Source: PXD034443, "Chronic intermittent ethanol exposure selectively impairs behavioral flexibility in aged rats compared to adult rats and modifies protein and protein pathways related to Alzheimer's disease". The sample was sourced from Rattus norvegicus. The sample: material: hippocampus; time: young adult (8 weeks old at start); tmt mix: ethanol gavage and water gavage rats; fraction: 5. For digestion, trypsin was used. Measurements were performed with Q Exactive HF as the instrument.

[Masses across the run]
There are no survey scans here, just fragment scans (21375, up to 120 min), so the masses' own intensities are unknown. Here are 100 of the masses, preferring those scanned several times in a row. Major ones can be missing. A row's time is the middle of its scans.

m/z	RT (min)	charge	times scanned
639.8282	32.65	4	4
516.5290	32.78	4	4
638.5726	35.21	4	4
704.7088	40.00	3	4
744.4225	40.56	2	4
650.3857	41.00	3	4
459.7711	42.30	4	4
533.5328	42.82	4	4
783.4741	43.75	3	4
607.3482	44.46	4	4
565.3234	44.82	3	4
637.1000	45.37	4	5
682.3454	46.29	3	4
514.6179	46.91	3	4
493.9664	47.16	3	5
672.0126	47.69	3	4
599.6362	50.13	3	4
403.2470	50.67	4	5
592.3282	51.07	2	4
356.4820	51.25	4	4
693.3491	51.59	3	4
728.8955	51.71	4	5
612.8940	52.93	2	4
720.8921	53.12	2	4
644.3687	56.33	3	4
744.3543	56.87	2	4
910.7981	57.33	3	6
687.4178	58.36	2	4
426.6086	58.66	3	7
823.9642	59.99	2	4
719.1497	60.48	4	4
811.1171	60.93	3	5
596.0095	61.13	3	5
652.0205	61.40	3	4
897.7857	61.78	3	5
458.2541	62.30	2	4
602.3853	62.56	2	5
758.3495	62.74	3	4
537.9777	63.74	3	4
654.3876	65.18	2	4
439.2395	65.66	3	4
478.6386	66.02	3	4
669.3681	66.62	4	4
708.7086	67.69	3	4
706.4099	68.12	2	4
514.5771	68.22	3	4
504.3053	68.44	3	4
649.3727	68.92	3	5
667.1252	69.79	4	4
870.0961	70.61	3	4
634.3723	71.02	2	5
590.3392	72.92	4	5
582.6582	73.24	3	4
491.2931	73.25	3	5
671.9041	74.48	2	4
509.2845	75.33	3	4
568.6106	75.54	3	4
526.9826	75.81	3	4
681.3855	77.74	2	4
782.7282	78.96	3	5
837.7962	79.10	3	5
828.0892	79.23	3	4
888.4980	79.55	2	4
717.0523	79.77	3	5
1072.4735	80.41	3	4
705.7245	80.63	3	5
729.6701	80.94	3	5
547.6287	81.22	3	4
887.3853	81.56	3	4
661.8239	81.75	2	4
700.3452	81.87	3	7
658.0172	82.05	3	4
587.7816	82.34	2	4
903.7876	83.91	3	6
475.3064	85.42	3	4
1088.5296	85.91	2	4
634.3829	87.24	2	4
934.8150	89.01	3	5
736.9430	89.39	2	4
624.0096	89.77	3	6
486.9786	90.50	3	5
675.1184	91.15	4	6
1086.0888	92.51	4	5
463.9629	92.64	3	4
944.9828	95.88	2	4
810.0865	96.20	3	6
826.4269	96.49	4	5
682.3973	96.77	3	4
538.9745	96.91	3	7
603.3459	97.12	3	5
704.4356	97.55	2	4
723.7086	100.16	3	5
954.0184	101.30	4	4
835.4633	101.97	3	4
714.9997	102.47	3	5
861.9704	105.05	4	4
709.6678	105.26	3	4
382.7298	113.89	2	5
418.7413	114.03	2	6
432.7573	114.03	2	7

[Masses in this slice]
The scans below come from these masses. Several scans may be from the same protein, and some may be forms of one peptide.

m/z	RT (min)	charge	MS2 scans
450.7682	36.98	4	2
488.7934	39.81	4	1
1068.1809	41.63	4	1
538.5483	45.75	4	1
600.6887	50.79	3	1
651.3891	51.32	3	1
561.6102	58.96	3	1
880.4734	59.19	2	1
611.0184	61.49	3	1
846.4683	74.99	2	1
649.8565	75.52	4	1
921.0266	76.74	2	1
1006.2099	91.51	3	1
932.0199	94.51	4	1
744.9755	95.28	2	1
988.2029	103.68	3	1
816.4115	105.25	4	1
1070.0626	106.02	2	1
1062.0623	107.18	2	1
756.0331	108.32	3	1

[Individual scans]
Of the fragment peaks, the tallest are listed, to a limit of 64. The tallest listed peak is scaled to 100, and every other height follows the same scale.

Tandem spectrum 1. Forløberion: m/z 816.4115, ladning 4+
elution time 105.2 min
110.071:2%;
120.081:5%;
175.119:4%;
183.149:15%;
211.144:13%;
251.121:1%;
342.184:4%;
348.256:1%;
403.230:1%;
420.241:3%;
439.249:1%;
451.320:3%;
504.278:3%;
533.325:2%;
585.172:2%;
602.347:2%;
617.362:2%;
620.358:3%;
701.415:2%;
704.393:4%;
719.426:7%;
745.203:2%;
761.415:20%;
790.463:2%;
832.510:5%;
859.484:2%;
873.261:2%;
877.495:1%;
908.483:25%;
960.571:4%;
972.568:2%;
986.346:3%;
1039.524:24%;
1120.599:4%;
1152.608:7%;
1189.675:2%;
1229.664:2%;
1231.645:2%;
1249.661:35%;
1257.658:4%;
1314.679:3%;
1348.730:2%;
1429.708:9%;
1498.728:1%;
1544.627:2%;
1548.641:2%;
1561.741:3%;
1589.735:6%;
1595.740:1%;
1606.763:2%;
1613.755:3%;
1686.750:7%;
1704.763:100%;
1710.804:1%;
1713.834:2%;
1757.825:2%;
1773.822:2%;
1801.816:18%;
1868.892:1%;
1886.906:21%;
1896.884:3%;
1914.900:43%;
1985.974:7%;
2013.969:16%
Annotated peaks: 110.071 (immonium H), 120.081 (immonium F), 175.119 (y1), 183.149 (internal-PL-CO), 211.144 (internal-PL), 342.184 (internal-PLM), 403.230 (y3), 420.241 (b1), 504.278 (y4), 533.325 (b2), 602.347 (b3-H2O), 617.362 (y5), 620.358 (b3), 701.415 (b4-H2O), 704.393 (y6), 719.426 (b4), 761.415 (y7), 832.510 (b5), 908.483 (y8), 960.571 (b6), 1039.524 (y9), 1120.599 (b7), 1152.608 (y10), 1229.664 (a8), 1231.645 (y11-H2O), 1249.661 (y11), 1257.658 (b8), 1314.679 (b9), 1348.730 (y12), 1429.708 (b10), 1561.741 (a11), 1589.735 (b11), 1686.750 (b12-H2O), 1704.763 (b12), 1773.822 (a13), 1801.816 (b13), 1886.906 (a14), 1896.884 (b14-H2O), 1914.900 (b14), 1985.974 (a15), 2013.969 (b15)
Shortlist:
- [TMTpro]-DISVLQC[Carbamidomethyl]HGDC[Carbamidomethyl]DPLVPLMFGSLTVER (confident, 99%)
Protein: Acyl-protein thioesterase 1 (Lypla1, P70470)

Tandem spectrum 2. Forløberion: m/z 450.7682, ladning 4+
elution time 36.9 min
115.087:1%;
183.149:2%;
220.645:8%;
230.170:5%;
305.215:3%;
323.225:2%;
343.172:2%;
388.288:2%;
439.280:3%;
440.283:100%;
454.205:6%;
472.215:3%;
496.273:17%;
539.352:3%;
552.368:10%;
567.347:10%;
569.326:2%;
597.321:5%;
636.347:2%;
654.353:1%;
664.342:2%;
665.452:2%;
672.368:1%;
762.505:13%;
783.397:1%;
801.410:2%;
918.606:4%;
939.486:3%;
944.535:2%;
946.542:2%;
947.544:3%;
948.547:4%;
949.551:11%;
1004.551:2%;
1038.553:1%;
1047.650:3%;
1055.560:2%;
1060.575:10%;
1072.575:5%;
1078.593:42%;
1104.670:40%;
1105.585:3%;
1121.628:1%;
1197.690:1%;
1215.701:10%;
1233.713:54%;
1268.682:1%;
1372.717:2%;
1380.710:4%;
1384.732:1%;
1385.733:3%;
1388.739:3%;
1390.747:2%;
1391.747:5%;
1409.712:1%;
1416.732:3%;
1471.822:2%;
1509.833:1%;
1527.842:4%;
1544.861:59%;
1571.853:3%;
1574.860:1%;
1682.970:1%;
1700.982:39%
Annotated peaks: 305.215 (intact tag), 343.172 (internal-GER), 472.215 (internal-EGER), 539.352 (a2), 552.368 (y2), 567.347 (b2), 665.452 (y3), 762.505 (y4), 918.606 (y5), 1038.553 (b6), 1047.650 (y6), 1104.670 (y7), 1215.701 (y8-H2O), 1233.713 (y8)
Shortlist:
- [TMTpro]-VYEGERPLTK[TMTpro] (confident, 99%)
Protein: Endoplasmic reticulum chaperone BiP (Hspa5, P06761)

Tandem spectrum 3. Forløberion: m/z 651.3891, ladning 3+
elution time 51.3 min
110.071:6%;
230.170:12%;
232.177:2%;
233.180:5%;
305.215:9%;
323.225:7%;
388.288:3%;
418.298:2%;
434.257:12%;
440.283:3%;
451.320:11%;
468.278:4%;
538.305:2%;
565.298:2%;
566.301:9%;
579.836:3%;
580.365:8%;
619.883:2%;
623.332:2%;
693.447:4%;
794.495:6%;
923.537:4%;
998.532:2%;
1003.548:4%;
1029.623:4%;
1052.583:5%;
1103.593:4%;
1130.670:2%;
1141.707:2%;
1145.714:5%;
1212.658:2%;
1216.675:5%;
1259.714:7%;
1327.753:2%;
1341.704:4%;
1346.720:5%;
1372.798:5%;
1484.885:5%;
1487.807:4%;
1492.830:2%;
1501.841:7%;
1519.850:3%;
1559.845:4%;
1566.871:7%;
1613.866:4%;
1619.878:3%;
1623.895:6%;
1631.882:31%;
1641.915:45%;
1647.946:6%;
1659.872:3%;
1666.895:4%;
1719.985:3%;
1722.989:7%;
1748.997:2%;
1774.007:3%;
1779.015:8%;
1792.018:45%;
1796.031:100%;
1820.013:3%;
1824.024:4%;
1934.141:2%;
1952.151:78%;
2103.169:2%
Annotated peaks: 305.215 (intact tag), 440.283 (a1), 451.320 (y1), 468.278 (b1), 579.836 (b4++), 580.365 (y2), 693.447 (y3), 794.495 (y4), 923.537 (y5), 1029.623 (b3), 1052.583 (y6), 1259.714 (b5), 1372.798 (b6), 1484.885 (y7), 1501.841 (b7), 1952.151 (p)
Shortlist:
- [TMTpro]-YK[TMTpro]EETIEK[TMTpro] (fairly confident, 90%)
Protein: Large ribosomal subunit protein uL24 (Rpl26, P12749)

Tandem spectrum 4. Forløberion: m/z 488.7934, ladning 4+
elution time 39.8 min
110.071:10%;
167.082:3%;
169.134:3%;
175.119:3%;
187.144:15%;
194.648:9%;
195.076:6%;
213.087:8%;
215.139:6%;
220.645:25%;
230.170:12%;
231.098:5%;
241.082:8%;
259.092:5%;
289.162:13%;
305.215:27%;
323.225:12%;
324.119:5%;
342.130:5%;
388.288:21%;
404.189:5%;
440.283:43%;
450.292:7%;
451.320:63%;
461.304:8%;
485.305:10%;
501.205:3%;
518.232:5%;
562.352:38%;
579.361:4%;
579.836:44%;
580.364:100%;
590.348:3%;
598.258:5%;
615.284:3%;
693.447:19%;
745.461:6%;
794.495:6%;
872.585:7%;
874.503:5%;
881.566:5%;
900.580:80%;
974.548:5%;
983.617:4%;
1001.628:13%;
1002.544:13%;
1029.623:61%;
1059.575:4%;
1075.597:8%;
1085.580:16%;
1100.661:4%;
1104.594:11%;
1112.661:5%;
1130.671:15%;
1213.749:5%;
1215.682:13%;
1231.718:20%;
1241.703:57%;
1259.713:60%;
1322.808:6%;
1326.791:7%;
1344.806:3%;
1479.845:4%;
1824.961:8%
Same neutral mass as scan 3, at another charge, but 12 min earlier. Recurring here: scan 3's b3, b4++, b5, y1, y2, y3 and y4.
Annotated peaks: 187.144 (internal-TI-CO), 213.087 (internal-ET-H2O), 215.139 (internal-TI), 231.098 (internal-ET), 241.082 (internal-EE-H2O), 259.092 (internal-EE), 305.215 (intact tag), 440.283 (a1), 451.320 (y1), 562.352 (y2-H2O), 579.836 (b4++), 580.364 (y2), 693.447 (y3), 794.495 (y4), 872.585 (a2), 900.580 (b2), 1001.628 (a3), 1029.623 (b3), 1231.718 (a5), 1241.703 (b5-H2O), 1259.713 (b5)
Shortlist:
- [TMTpro]-YK[TMTpro]EETIEK[TMTpro] (confident, 99%)
Protein: Large ribosomal subunit protein uL24 (Rpl26, P12749)

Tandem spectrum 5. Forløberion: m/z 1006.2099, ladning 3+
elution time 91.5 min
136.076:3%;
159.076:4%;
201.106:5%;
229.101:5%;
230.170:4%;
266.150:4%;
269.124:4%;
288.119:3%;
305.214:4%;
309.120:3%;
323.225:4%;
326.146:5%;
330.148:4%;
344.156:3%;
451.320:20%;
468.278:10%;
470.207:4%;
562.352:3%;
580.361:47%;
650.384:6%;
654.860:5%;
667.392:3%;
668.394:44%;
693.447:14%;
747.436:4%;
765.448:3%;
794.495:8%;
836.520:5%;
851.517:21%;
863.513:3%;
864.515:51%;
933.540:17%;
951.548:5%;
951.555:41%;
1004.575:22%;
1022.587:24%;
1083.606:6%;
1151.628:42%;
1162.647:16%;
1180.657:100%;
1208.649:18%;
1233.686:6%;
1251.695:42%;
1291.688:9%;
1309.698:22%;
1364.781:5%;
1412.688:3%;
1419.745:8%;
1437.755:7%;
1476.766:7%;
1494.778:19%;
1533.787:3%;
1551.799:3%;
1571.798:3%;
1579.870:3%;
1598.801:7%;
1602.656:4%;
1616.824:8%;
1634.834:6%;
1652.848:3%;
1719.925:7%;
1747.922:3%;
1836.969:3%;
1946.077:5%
Annotated peaks: 136.076 (immonium Y), 159.076 (internal-SA), 201.106 (internal-PM-CO), 229.101 (internal-PM), 288.119 (internal-SAE), 305.214 (intact tag), 330.148 (internal-PMT), 344.156 (internal-GTQG), 451.320 (y1), 468.278 (b1), 562.352 (y2-H2O), 580.361 (y2), 650.384 (b3-H2O), 668.394 (b3), 693.447 (y3), 747.436 (b4-H2O), 765.448 (b4), 794.495 (y4), 836.520 (a5), 851.517 (y5), 864.515 (b5), 933.540 (b6-H2O), 951.548 (b6), 1004.575 (b7-H2O), 1022.587 (b7), 1083.606 (y7), 1151.628 (b8), 1162.647 (y8-H2O), 1180.657 (y8), 1208.649 (b9), 1233.686 (y9-H2O), 1251.695 (y9), 1291.688 (b10-H2O), 1309.698 (b10), 1364.781 (y10), 1419.745 (b11-H2O), 1437.755 (b11), 1476.766 (b12-H2O), 1494.778 (b12), 1533.787 (b13-H2O), 1551.799 (b13), 1579.870 (y13), 1634.834 (b14-H2O), 1652.848 (b14), 1747.922 (b15-H2O), 1836.969 (b16)
Shortlist:
- [TMTpro]-YLSPVSAEGTQGGTIAPMTGTIEK[TMTpro] (confident, 99%)
Protein: Methylcrotonoyl-CoA carboxylase subunit alpha, mitochondrial (Mccc1, Q5I0C3)

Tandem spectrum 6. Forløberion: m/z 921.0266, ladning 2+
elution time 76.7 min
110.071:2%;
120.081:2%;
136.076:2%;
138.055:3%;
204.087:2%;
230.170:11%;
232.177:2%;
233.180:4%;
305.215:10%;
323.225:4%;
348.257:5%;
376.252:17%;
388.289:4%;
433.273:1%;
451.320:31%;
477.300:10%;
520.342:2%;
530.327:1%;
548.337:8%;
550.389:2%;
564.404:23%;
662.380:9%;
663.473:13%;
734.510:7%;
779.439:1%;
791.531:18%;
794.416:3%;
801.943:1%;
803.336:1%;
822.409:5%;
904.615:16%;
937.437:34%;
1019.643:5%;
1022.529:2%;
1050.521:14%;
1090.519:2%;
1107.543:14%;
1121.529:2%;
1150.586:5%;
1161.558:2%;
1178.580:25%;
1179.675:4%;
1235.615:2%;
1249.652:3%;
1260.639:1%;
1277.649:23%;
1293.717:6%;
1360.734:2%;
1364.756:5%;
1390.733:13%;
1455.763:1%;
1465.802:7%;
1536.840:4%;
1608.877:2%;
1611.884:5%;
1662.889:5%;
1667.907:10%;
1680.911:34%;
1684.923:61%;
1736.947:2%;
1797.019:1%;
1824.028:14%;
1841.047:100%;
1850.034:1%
Annotated peaks: 305.215 (intact tag), 348.257 (a1), 376.252 (b1), 451.320 (y1), 477.300 (b2), 520.342 (a3), 530.327 (b3-H2O), 548.337 (b3), 564.404 (y2), 662.380 (b4), 663.473 (y3), 734.510 (y4), 791.531 (y5), 794.416 (a5), 822.409 (b5), 904.615 (y6), 937.437 (b6), 1019.643 (y7), 1022.529 (a7), 1050.521 (b7), 1090.519 (b8-NH3), 1107.543 (b8), 1150.586 (a9), 1161.558 (b9-NH3), 1178.580 (b9), 1179.675 (y8), 1249.652 (a10), 1277.649 (b10), 1293.717 (y9), 1364.756 (y10), 1390.733 (b11), 1465.802 (y11), 1841.047 (p)
Shortlist:
- [TMTpro]-ATANC[Carbamidomethyl]DLGAVLK[TMTpro] (confident, 99%)
Protein: Dihydrolipoamide acetyltransferase component of pyruvate dehydrogenase complex (Pdhx, A0ABK0LDD1)

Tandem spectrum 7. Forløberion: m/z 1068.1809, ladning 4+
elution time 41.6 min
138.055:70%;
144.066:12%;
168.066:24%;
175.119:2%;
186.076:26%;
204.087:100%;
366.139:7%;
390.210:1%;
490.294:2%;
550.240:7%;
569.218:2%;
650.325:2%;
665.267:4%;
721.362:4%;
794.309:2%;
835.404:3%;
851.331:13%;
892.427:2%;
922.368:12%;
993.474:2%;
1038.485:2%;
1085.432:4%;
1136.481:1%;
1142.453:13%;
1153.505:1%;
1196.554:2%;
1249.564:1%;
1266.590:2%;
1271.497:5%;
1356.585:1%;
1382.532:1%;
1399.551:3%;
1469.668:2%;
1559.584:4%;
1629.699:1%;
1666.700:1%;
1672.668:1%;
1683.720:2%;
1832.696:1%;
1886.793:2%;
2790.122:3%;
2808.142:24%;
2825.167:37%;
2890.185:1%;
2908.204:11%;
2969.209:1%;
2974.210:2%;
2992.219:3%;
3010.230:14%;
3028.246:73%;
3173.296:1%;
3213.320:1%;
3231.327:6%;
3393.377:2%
Annotated peaks: 138.055 (ox HexNAc fragment), 144.066 (ox HexNAc fragment), 168.066 (ox HexNAc-2H2O), 175.119 (y1), 186.076 (ox HexNAc-H2O), 204.087 (ox HexNAc), 366.139 (ox HexHexNAc), 390.210 (y3), 490.294 (b2), 550.240 (y4), 650.325 (b3), 665.267 (y5), 721.362 (b4), 794.309 (y6), 835.404 (b5), 851.331 (y7), 892.427 (b6), 922.368 (y8), 993.474 (b7), 1085.432 (y9), 1136.481 (b8-NH3), 1142.453 (y10), 1153.505 (b8), 1249.564 (b9-NH3), 1266.590 (b9), 1271.497 (y11), 1382.532 (y12-NH3), 1399.551 (y12), 1559.584 (y13), 1666.700 (b12-NH3), 1672.668 (y14), 1683.720 (b12), 1832.696 (y15), 1886.793 (b14-NH3), 2825.167 (Y0), 3028.246 (Y1), 3231.327 (Y2), 3393.377 (Y3)
Shortlist:
- [TMTpro]-GQC[Carbamidomethyl]ANGTC[Carbamidomethyl]LC[Carbamidomethyl]QEGYAGEDC[Carbamidomethyl]SQR plus an N-glycan near 1445 Da; its composition is open (fairly confident, 90%)
Protein: Tenascin-R (Tnr, F1LQ63)

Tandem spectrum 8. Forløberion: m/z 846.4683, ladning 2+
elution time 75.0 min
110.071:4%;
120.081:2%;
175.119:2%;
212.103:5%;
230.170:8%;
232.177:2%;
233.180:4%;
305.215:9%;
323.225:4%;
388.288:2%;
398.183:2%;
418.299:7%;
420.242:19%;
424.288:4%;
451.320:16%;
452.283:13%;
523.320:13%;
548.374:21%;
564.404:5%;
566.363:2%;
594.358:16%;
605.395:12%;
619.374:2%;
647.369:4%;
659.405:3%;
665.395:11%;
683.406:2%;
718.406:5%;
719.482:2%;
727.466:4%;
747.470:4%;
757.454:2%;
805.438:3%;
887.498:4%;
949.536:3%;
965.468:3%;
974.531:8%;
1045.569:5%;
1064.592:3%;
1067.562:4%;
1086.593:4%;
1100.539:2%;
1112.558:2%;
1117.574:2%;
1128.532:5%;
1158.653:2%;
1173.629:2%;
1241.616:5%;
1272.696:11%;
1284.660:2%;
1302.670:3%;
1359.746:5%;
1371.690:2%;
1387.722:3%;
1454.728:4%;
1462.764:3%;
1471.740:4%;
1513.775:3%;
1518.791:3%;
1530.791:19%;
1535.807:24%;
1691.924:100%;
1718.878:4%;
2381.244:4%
Annotated peaks: 305.215 (intact tag), 420.242 (b1), 451.320 (y1), 564.404 (y2), 619.374 (a3), 647.369 (b3), 718.406 (b4), 727.466 (y3), 805.438 (b5), 887.498 (y4), 965.468 (b6), 974.531 (y5), 1045.569 (y6), 1100.539 (a7), 1128.532 (b7), 1158.653 (y7), 1241.616 (b8), 1272.696 (y8), 1691.924 (p)
Shortlist:
- [TMTpro]-N[Deamidated]NLASC[Carbamidomethyl]YLK[TMTpro] (confident, 99%)
Protein: Kinesin light chain 1 (Klc1, P37285) (or a close relative)

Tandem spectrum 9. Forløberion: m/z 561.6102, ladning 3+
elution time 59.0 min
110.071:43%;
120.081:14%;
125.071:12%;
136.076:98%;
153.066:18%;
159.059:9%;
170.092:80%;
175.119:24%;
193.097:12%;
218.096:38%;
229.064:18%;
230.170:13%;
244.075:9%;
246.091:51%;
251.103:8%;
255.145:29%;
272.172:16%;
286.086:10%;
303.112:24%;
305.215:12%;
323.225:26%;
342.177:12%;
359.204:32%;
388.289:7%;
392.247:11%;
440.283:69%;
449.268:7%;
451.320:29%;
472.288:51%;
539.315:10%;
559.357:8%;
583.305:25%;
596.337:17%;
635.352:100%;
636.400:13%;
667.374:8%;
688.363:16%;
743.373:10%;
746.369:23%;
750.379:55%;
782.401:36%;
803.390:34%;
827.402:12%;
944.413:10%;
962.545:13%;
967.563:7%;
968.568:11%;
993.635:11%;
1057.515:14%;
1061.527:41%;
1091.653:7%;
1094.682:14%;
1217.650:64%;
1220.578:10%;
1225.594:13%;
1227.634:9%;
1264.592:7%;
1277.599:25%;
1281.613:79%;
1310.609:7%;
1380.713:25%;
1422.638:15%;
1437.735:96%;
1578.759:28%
Annotated peaks: 136.076 (immonium Y), 175.119 (y1), 255.145 (y2-NH3), 272.172 (y2), 305.215 (intact tag), 342.177 (y3-NH3), 359.204 (y3), 472.288 (y4), 635.352 (y5), 750.379 (y6)
Shortlist:
- [TMTpro]-NMGYYDYISPR (confident, 99%)
Protein: 2-oxoglutarate dehydrogenase-like, mitochondrial (Ogdhl, D3ZQD3)

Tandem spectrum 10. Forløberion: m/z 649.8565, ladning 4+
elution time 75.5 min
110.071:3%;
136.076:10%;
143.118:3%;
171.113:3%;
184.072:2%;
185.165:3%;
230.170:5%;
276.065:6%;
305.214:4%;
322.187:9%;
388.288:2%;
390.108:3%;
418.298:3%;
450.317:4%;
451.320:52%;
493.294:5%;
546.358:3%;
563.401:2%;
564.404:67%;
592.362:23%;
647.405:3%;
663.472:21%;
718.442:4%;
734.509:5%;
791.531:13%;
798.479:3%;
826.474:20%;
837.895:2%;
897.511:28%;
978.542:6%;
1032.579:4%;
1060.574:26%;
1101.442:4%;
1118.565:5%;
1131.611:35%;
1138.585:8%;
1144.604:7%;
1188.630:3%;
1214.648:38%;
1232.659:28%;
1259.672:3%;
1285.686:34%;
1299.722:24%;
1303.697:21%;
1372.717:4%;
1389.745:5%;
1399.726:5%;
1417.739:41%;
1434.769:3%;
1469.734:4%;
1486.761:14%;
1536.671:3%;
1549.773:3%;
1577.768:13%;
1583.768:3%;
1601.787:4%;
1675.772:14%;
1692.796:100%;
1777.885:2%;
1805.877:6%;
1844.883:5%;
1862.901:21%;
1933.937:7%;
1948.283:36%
Compared with scan 6, this peptide measures about 755.36 Da heavier. Shared peaks include that scan's y1, y2, y3, y4 and y5. Moved by the same mass: that scan's b1 to 1131.611 (b8 here), b2 to 1232.659 (b9 here), b3 to 1303.697 (b10 here), b4 to 1417.739 (b11 here), b5 to 1577.768 (b12 here).
Annotated peaks: 110.071 (immonium H), 136.076 (immonium Y), 143.118 (internal-LG-CO), 171.113 (internal-LG), 276.065 (internal-C[Carbamidomethyl]D), 305.214 (intact tag), 390.108 (internal-NC[Carbamidomethyl]D), 451.320 (y1), 493.294 (b2), 564.404 (y2), 592.362 (b3), 663.472 (y3), 734.509 (y4), 791.531 (y5), 798.479 (a5), 826.474 (b5), 837.895 (b13-H2O++), 897.511 (b6), 1032.579 (a7), 1060.574 (b7), 1131.611 (b8), 1214.648 (b9-H2O), 1232.659 (b9), 1285.686 (b10-H2O), 1303.697 (b10), 1389.745 (a11), 1399.726 (b11-H2O), 1417.739 (b11), 1549.773 (a12), 1577.768 (b12), 1675.772 (b13-NH3), 1692.796 (b13), 1777.885 (a14), 1805.877 (b14), 1844.883 (b15-H2O), 1862.901 (b15), 1933.937 (b16)
Shortlist:
- [TMTpro]-STVPHAYATANC[Carbamidomethyl]DLGAVLK[TMTpro] (confident, 99%)
Protein: Dihydrolipoamide acetyltransferase component of pyruvate dehydrogenase complex (Pdhx, A0ABK0LDD1)

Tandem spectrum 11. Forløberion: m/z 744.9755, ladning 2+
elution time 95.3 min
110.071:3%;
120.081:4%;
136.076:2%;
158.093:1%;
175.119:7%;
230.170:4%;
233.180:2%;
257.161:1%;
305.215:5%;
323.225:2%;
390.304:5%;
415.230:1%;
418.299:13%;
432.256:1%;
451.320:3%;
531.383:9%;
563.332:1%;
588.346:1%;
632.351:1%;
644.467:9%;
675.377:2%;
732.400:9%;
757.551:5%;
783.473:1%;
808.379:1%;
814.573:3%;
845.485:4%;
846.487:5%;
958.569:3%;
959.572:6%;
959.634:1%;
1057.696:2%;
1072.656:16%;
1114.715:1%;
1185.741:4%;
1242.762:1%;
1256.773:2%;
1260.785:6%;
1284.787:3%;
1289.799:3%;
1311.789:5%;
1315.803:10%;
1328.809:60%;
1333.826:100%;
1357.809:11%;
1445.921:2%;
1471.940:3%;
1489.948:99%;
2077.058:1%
Annotated peaks: 158.093 (y1-NH3), 175.119 (y1), 257.161 (y2-NH3), 305.215 (intact tag), 390.304 (a1), 415.230 (y4-NH3), 418.299 (b1), 432.256 (y4), 531.383 (b2), 588.346 (y6), 644.467 (b3), 675.377 (y7), 732.400 (y8), 757.551 (b4), 814.573 (b5), 845.485 (y9), 958.569 (y10), 1057.696 (b8), 1114.715 (b9)
Shortlist:
- [TMTpro]-LLLLGSGVGTVR (confident, 99%)
Protein: WD repeat-containing protein 91 (Wdr91, B2RYI0)

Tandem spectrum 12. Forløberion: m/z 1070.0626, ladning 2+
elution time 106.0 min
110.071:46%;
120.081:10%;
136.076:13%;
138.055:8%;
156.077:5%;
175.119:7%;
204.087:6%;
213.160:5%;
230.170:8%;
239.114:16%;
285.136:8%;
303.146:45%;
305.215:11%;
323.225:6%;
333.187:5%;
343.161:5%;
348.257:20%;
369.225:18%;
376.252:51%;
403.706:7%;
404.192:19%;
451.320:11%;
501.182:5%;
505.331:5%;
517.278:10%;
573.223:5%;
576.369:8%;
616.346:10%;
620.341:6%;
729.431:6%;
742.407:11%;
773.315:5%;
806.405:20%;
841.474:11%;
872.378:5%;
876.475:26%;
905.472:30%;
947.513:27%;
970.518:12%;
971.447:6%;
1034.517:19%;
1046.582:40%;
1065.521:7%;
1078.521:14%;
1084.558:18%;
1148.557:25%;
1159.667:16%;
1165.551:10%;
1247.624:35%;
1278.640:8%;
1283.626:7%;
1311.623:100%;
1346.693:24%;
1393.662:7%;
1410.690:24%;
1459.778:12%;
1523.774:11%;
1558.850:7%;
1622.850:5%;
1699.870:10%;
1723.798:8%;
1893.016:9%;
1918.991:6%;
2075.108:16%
Annotated peaks: 110.071 (immonium H), 120.081 (immonium F), 136.076 (immonium Y), 213.160 (internal-VI), 239.114 (internal-TH), 285.136 (y2-H2O), 303.146 (y2), 305.215 (intact tag), 343.161 (internal-VEN), 348.257 (a1), 376.252 (b1), 404.192 (y3), 517.278 (y4), 616.346 (y5), 620.341 (b3), 729.431 (y6), 742.407 (b5-CH4SO), 806.405 (b5), 841.474 (b6-CH4SO), 905.472 (b6), 970.518 (b7-CH4SO), 1034.517 (b7), 1084.558 (b8-CH4SO), 1148.557 (b8), 1247.624 (b9-CH4SO), 1283.626 (a9), 1311.623 (b9), 1346.693 (b10-CH4SO), 1393.662 (b10-NH3), 1410.690 (b10), 1459.778 (b11-CH4SO), 1523.774 (b11), 1558.850 (b12-CH4SO), 1622.850 (b12), 1699.870 (y15-CH4SO)
Shortlist:
- [TMTpro]-APM[Oxidation]GEVENYVIVLTHF (fairly confident, 90%)
- [TMTpro]-AP[Oxidation]MGEVENYVIVLTHF (doubtful, 5%)
Protein: Tenascin-R (Tnr, F1LQ63)

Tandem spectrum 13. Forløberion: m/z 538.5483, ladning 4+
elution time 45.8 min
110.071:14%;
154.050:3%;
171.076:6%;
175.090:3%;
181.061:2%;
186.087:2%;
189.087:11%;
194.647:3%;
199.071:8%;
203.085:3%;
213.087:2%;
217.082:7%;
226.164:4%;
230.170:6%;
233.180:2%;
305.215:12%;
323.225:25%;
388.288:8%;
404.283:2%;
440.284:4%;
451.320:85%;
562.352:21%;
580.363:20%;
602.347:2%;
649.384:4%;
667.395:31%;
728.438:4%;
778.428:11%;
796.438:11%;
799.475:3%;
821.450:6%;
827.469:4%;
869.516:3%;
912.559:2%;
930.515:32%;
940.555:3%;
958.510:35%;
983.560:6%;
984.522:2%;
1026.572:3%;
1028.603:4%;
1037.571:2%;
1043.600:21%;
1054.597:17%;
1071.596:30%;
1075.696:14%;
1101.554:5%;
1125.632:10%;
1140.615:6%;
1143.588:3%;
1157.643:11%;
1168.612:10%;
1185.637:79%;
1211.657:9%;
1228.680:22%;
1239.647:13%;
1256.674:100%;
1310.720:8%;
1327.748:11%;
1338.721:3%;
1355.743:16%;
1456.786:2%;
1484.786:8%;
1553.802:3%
Annotated peaks: 110.071 (immonium H), 186.087 (internal-NA), 189.087 (internal-ES-CO), 199.071 (internal-ES-H2O), 217.082 (internal-ES), 226.164 (y1++), 305.215 (intact tag), 451.320 (y1), 562.352 (y2-H2O), 580.363 (y2), 649.384 (y3-H2O), 667.395 (y3), 778.428 (y4-H2O), 796.438 (y4), 821.450 (b5), 930.515 (a6), 958.510 (b6), 1043.600 (a7), 1071.596 (b7), 1157.643 (a8), 1168.612 (b8-NH3), 1185.637 (b8), 1228.680 (a9), 1239.647 (b9-NH3), 1256.674 (b9), 1327.748 (a10), 1338.721 (b10-NH3), 1355.743 (b10), 1456.786 (a11), 1484.786 (b11), 1553.802 (b12-H2O)
Shortlist:
- [TMTpro]-MALSNHLNAVESEK[TMTpro] (confident, 99%)
Protein: Kinesin light chain 1 (Klc1, P37285)

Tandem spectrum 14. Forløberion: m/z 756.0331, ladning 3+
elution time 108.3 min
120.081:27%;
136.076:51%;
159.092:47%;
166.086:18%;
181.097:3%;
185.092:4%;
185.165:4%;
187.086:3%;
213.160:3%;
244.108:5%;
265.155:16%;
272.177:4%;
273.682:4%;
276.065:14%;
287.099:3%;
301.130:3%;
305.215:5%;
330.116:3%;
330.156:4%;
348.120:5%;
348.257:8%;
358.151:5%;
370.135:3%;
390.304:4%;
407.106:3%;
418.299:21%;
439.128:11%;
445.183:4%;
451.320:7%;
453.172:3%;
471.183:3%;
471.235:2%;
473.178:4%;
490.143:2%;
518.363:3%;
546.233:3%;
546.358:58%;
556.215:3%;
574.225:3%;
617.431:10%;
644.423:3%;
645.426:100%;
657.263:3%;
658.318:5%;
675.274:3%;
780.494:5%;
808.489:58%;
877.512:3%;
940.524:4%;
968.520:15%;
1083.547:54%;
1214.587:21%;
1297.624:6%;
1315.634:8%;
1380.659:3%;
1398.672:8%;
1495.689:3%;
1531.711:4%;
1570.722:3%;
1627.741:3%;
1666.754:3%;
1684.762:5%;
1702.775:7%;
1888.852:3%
Annotated peaks: 120.081 (immonium F), 136.076 (immonium Y), 159.092 (immonium W), 166.086 (y1), 185.165 (internal-IV-CO), 213.160 (internal-IV), 244.108 (internal-GW), 265.155 (y2), 276.065 (internal-C[Carbamidomethyl]D), 287.099 (internal-DGGG), 301.130 (internal-GGW), 305.215 (intact tag), 348.120 (internal-DMT), 358.151 (internal-GGGW), 390.304 (a1), 407.106 (internal-C[Carbamidomethyl]DM), 418.299 (b1), 439.128 (internal-YC[Carbamidomethyl]D), 518.363 (a2), 546.358 (b2), 617.431 (a3), 645.426 (b3), 780.494 (a4), 808.489 (b4), 940.524 (a5), 968.520 (b5), 1083.547 (b6), 1214.587 (b7), 1297.624 (b8-H2O), 1315.634 (b8), 1398.672 (b9-H2O), 1531.711 (b10), 1570.722 (b11-H2O), 1627.741 (b12-H2O), 1684.762 (b13-H2O), 1702.775 (b13), 1888.852 (b14)
Shortlist:
- [TMTpro]-LQVYC[Carbamidomethyl]DMTTDGGGWIVF (confident, 99%)
Protein: Tenascin-R (Tnr, F1LQ63)

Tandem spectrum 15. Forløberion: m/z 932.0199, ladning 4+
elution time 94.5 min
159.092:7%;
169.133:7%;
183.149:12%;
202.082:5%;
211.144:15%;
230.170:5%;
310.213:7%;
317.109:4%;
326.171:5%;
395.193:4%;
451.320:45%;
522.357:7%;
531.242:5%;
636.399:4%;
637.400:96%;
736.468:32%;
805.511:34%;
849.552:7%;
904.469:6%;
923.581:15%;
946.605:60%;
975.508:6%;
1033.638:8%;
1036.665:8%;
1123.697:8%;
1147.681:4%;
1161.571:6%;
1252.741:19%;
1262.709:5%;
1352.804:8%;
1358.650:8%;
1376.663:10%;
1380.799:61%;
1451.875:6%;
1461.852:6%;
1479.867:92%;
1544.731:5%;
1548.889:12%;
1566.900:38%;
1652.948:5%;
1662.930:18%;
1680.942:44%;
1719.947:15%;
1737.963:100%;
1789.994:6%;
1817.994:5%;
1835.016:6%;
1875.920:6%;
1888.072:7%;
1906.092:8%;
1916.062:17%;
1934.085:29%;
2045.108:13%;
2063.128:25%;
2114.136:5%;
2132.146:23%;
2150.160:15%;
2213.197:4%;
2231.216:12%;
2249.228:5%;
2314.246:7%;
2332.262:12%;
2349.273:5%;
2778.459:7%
Annotated peaks: 159.092 (immonium W), 183.149 (internal-PL-CO), 202.082 (internal-SN), 211.144 (internal-PL), 310.213 (internal-PLV), 317.109 (internal-DNS), 326.171 (internal-PVE), 451.320 (y1), 637.400 (y2), 736.468 (y3), 849.552 (y4), 923.581 (b3), 946.605 (y5), 1033.638 (y6), 1036.665 (b4), 1123.697 (b5), 1147.681 (y7), 1252.741 (b6), 1262.709 (y8), 1352.804 (a7), 1380.799 (b7), 1451.875 (a8), 1461.852 (b8-H2O), 1479.867 (b8), 1548.889 (b9-H2O), 1566.900 (b9), 1652.948 (a10), 1662.930 (y12), 1680.942 (b10), 1719.947 (b11-H2O), 1737.963 (b11), 1817.994 (b12-NH3), 1835.016 (b12), 1906.092 (a13), 1916.062 (b13-H2O), 1934.085 (b13), 2045.108 (y16), 2063.128 (b14), 2132.146 (b15-H2O), 2150.160 (b15), 2231.216 (b16-H2O), 2249.228 (b16), 2332.262 (b17-H2O)
Shortlist:
- [TMTpro]-K[TMTpro]ADLSEQVSNGPVESVTLDNSPLVWK[TMTpro] (confident, 99%)
Protein: Striatin 4 (Strn4, A0A8I6AK86)

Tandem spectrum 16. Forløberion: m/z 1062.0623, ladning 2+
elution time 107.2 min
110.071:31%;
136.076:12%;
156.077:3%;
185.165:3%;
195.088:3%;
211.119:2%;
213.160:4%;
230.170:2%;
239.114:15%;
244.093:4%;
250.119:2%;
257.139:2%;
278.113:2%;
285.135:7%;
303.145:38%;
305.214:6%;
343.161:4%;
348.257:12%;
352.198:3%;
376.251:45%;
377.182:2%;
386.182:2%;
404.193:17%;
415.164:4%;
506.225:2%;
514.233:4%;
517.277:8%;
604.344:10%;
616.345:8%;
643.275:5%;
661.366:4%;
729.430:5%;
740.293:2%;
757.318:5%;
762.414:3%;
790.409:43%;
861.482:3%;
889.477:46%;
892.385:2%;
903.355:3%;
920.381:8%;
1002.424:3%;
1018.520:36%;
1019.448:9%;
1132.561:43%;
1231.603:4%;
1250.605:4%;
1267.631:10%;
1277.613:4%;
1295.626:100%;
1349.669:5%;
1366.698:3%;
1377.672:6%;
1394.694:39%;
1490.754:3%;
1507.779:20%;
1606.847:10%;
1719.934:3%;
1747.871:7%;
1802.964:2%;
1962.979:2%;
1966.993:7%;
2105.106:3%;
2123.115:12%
Compared with scan 12, the neutral mass is about 16.00 Da lighter. The peaks in common include that scan's b1, y2, y3, y4, y5 and y6. Moved by the same mass: scan 12's b3 to 604.344, b5 to 790.409, b6 to 889.477, b7 to 1018.520, b8 to 1132.561.
Annotated peaks: 110.071 (immonium H), 136.076 (immonium Y), 185.165 (internal-VI-CO), 211.119 (internal-TH-CO), 213.160 (internal-VI), 239.114 (internal-TH), 244.093 (internal-EN), 250.119 (internal-NY-CO), 278.113 (internal-NY), 285.135 (y2-H2O), 303.145 (y2), 305.214 (intact tag), 343.161 (internal-VEN), 348.257 (a1), 352.198 (internal-LTH), 376.251 (b1), 377.182 (internal-NYV), 386.182 (y3-H2O), 404.193 (y3), 415.164 (internal-PMGE), 506.225 (internal-VENY), 514.233 (internal-PMGEV), 517.277 (y4), 604.344 (b3), 616.345 (y5), 643.275 (internal-PMGEVE), 661.366 (b4), 729.430 (y6), 762.414 (a5), 790.409 (b5), 861.482 (a6), 889.477 (b6), 1018.520 (b7), 1132.561 (b8), 1267.631 (a9), 1277.613 (b9-H2O), 1295.626 (b9), 1366.698 (a10), 1377.672 (b10-NH3), 1394.694 (b10), 1490.754 (b11-NH3), 1507.779 (b11), 1606.847 (b12), 1719.934 (b13), 1747.871 (y15), 1802.964 (b14-H2O), 2123.115 (p)
Shortlist:
- [TMTpro]-APMGEVENYVIVLTHF (confident, 99%)
Protein: Tenascin-R (Tnr, F1LQ63)

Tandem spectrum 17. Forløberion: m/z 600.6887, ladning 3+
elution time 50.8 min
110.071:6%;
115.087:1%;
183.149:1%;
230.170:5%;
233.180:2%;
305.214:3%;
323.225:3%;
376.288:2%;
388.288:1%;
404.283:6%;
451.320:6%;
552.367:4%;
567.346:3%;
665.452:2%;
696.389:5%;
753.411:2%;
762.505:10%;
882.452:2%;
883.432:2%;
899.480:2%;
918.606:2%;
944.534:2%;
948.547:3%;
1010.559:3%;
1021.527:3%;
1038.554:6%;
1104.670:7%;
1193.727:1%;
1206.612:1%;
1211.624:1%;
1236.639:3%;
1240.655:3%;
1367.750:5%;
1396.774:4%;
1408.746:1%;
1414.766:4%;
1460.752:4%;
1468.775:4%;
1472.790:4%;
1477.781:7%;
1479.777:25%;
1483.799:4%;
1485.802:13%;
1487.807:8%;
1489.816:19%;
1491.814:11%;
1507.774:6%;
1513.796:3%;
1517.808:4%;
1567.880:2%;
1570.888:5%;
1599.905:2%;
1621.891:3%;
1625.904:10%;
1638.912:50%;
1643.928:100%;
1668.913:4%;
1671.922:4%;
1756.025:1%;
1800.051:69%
Same neutral mass as scan 2, at another charge, but 14 min later. The peaks in common include that scan's b2, b6, y2, y3, y4, y5 and y7.
Annotated peaks: 305.214 (intact tag), 376.288 (a1), 404.283 (b1), 451.320 (y1), 552.367 (y2), 567.346 (b2), 665.452 (y3), 696.389 (b3), 753.411 (b4), 762.505 (y4), 882.452 (b5), 918.606 (y5), 1010.559 (a6), 1021.527 (b6-NH3), 1038.554 (b6), 1104.670 (y7), 1396.774 (y9), 1800.051 (p)
Shortlist:
- [TMTpro]-VYEGERPLTK[TMTpro] (fairly confident, 90%)
Protein: Endoplasmic reticulum chaperone BiP (Hspa5, P06761)

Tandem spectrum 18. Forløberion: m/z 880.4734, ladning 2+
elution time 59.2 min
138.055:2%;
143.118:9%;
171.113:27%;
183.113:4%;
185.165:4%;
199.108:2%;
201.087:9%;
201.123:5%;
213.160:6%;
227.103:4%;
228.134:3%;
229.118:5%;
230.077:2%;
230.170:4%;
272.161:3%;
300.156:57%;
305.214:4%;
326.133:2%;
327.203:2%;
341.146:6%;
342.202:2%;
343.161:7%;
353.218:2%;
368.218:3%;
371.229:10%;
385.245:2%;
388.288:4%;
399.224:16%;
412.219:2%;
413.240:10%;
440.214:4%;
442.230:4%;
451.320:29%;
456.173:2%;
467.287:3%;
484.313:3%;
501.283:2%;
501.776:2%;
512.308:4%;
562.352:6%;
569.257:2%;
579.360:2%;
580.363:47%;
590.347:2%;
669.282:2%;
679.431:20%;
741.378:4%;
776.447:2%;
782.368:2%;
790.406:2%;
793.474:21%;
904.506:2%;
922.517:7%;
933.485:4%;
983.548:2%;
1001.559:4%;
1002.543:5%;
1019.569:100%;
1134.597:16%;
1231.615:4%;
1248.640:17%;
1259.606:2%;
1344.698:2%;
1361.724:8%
Annotated peaks: 143.118 (a2), 171.113 (b2), 185.165 (internal-VL-CO), 199.108 (internal-PE-CO), 201.087 (internal-AE), 201.123 (internal-EV-CO), 213.160 (internal-VL), 227.103 (internal-PE), 228.134 (internal-LN), 229.118 (internal-EV), 230.077 (internal-ND), 272.161 (a3), 300.156 (b3), 305.214 (intact tag), 327.203 (internal-VLN), 341.146 (internal-PEN), 342.202 (internal-EVL), 343.161 (internal-LND), 371.229 (a4), 399.224 (b4), 413.240 (internal-AEVL), 440.214 (internal-LNDP), 442.230 (internal-VLND), 451.320 (y1), 456.173 (internal-NDPE), 484.313 (a5), 501.283 (y6-H2O++), 501.776 (y6-NH3++), 512.308 (b5), 562.352 (y2-H2O), 569.257 (internal-PENVE), 580.363 (y2), 679.431 (y3), 741.378 (b7), 776.447 (y4-NH3), 793.474 (y4), 904.506 (y5-H2O), 922.517 (y5), 1001.559 (y6-H2O), 1002.543 (y6-NH3), 1019.569 (y6), 1134.597 (y7), 1231.615 (y8-NH3), 1248.640 (y8), 1344.698 (y9-NH3), 1361.724 (y9)
Shortlist:
- VAEVLNDPENVEK[TMTpro] (confident, 99%)
Protein: Kinesin light chain 1 (Klc1, P37285)

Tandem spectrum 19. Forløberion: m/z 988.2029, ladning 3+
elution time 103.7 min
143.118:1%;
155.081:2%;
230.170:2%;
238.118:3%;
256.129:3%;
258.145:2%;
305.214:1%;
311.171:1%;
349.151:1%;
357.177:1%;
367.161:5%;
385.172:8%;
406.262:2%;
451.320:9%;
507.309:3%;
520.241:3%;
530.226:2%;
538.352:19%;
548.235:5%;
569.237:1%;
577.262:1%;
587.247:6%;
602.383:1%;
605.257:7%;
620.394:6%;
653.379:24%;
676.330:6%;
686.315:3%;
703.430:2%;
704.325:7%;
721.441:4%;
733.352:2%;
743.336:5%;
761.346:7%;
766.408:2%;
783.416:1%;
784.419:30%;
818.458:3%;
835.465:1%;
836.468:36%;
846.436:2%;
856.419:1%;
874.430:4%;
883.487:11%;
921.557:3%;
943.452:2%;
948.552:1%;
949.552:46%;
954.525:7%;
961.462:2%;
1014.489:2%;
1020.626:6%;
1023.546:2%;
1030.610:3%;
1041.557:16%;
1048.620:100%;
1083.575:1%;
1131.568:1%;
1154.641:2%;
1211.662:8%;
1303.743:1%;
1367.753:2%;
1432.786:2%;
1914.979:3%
Annotated peaks: 155.081 (internal-PG), 238.118 (internal-PGT-H2O), 256.129 (internal-PGT), 258.145 (internal-GIS), 305.214 (intact tag), 385.172 (internal-PGTE), 406.262 (b1), 451.320 (y1), 507.309 (b2), 538.352 (y2), 548.235 (internal-PGTEY), 602.383 (b3-H2O), 605.257 (internal-PGTEYG), 620.394 (b3), 653.379 (y3), 703.430 (b4-H2O), 721.441 (b4), 766.408 (y4-H2O), 784.419 (y4), 818.458 (b5-H2O), 836.468 (b5), 883.487 (y5), 921.557 (a6), 949.552 (b6), 954.525 (y6), 1020.626 (a7), 1023.546 (y7-H2O), 1030.610 (b7-H2O), 1041.557 (y7), 1048.620 (b7), 1154.641 (y8), 1211.662 (y9), 1303.743 (b10), 1367.753 (y11), 1432.786 (b11), 1914.979 (y16)
Shortlist:
- [TMTpro]-TTLTDLVPGTEYGVGISAVMN[Deamidated]SK[TMTpro] (confident, 99%)
Protein: Tenascin-R (Tnr, F1LQ63)

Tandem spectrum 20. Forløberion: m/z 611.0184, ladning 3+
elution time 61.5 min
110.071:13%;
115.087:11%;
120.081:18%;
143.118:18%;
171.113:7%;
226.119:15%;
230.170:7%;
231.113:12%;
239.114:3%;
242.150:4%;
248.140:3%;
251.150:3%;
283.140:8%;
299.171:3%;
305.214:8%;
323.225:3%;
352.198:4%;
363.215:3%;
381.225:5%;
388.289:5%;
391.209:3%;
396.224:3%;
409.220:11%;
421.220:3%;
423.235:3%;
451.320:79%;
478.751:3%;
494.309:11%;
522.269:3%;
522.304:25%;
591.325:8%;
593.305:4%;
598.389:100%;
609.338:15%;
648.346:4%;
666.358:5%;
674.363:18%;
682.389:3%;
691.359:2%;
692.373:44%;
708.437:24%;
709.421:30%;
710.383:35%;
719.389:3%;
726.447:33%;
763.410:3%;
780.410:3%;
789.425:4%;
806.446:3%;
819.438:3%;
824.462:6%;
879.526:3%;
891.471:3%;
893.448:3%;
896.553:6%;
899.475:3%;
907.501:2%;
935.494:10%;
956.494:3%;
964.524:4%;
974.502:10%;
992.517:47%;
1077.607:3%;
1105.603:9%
Annotated peaks: 110.071 (immonium H), 120.081 (immonium F), 143.118 (a2), 171.113 (b2), 226.119 (internal-PQ), 239.114 (internal-TH), 242.150 (internal-LQ), 251.150 (internal-HL), 283.140 (internal-PQG), 299.171 (internal-QGL), 305.214 (intact tag), 352.198 (internal-THL), 381.225 (a4), 391.209 (b4-H2O), 396.224 (internal-PQGL), 409.220 (b4), 423.235 (internal-ATHL), 451.320 (y1), 494.309 (a5), 522.304 (b5), 591.325 (b6-H2O), 598.389 (y2), 609.338 (b6), 682.389 (a7), 692.373 (b7-H2O), 708.437 (y3-H2O), 709.421 (y3-NH3), 710.383 (b7), 726.447 (y3), 789.425 (b8-H2O), 879.526 (y5-NH3), 896.553 (y5), 907.501 (a9), 935.494 (b9), 964.524 (a10), 974.502 (b10-H2O), 992.517 (b10), 1077.607 (a11), 1105.603 (b11)
Shortlist:
- VATHLSTPQGLQFK[TMTpro] (confident, 99%)
Protein: Tenascin-R (Tnr, F1LQ63)

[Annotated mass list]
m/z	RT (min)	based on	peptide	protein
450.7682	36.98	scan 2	[TMTpro]-VYEGERPLTK[TMTpro]	Hspa5
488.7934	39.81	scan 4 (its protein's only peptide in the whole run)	[TMTpro]-YK[TMTpro]EETIEK[TMTpro]	Rpl26 (rests on one peptide)
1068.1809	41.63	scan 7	[TMTpro]-GQC[Carbamidomethyl]ANGTC[Carbamidomethyl]LC[Carbamidomethyl]QEGYAGEDC[Carbamidomethyl]SQR, glycosylated (about 1445 Da of glycan, composition uncertain)	Tnr
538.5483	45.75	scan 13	[TMTpro]-MALSNHLNAVESEK[TMTpro]	Klc1
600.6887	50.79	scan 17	[TMTpro]-VYEGERPLTK[TMTpro]	Hspa5
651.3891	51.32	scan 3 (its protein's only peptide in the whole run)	[TMTpro]-YK[TMTpro]EETIEK[TMTpro]	Rpl26 (rests on one peptide)
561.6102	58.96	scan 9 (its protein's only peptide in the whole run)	[TMTpro]-NMGYYDYISPR	Ogdhl (rests on one peptide)
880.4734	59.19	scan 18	VAEVLNDPENVEK[TMTpro]	Klc1
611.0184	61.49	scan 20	VATHLSTPQGLQFK[TMTpro]	Tnr
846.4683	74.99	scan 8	[TMTpro]-N[Deamidated]NLASC[Carbamidomethyl]YLK[TMTpro]	Klc1 (or a close relative)
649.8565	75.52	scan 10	[TMTpro]-STVPHAYATANC[Carbamidomethyl]DLGAVLK[TMTpro]	Pdhx
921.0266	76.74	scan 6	[TMTpro]-ATANC[Carbamidomethyl]DLGAVLK[TMTpro]	Pdhx
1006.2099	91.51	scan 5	[TMTpro]-YLSPVSAEGTQGGTIAPMTGTIEK[TMTpro]	Mccc1
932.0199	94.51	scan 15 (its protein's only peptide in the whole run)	[TMTpro]-K[TMTpro]ADLSEQVSNGPVESVTLDNSPLVWK[TMTpro]	Strn4 (rests on one peptide)
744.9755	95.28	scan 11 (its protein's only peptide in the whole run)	[TMTpro]-LLLLGSGVGTVR	Wdr91 (rests on one peptide)
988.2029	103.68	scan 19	[TMTpro]-TTLTDLVPGTEYGVGISAVMN[Deamidated]SK[TMTpro]	Tnr
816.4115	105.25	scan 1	[TMTpro]-DISVLQC[Carbamidomethyl]HGDC[Carbamidomethyl]DPLVPLMFGSLTVER	Lypla1
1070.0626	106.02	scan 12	[TMTpro]-APM[Oxidation]GEVENYVIVLTHF (site uncertain)	Tnr
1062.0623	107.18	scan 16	[TMTpro]-APMGEVENYVIVLTHF	Tnr
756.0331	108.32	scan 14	[TMTpro]-LQVYC[Carbamidomethyl]DMTTDGGGWIVF	Tnr

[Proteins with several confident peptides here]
- Scans 6 and 10: 2 peptides of Dihydrolipoamide acetyltransferase component of pyruvate dehydrogenase complex (Pdhx, A0ABK0LDD1). These scans cover residues 330-348 of its 535 residues.
- Scans 7, 12, 14, 16, 19 and 20: 5 peptides of Tenascin-R (Tnr, F1LQ63). These scans cover residues 274-295, 411-424, 651-673, 975-990 and 1164-1180 of its 1358 residues.
- Scans 8, 13 and 18: 3 peptides of Kinesin light chain 1 (Klc1, P37285). These scans cover residues 90-103, 385-393 and 506-518 of its 560 residues. 1 of the peptides could also come from a close relative.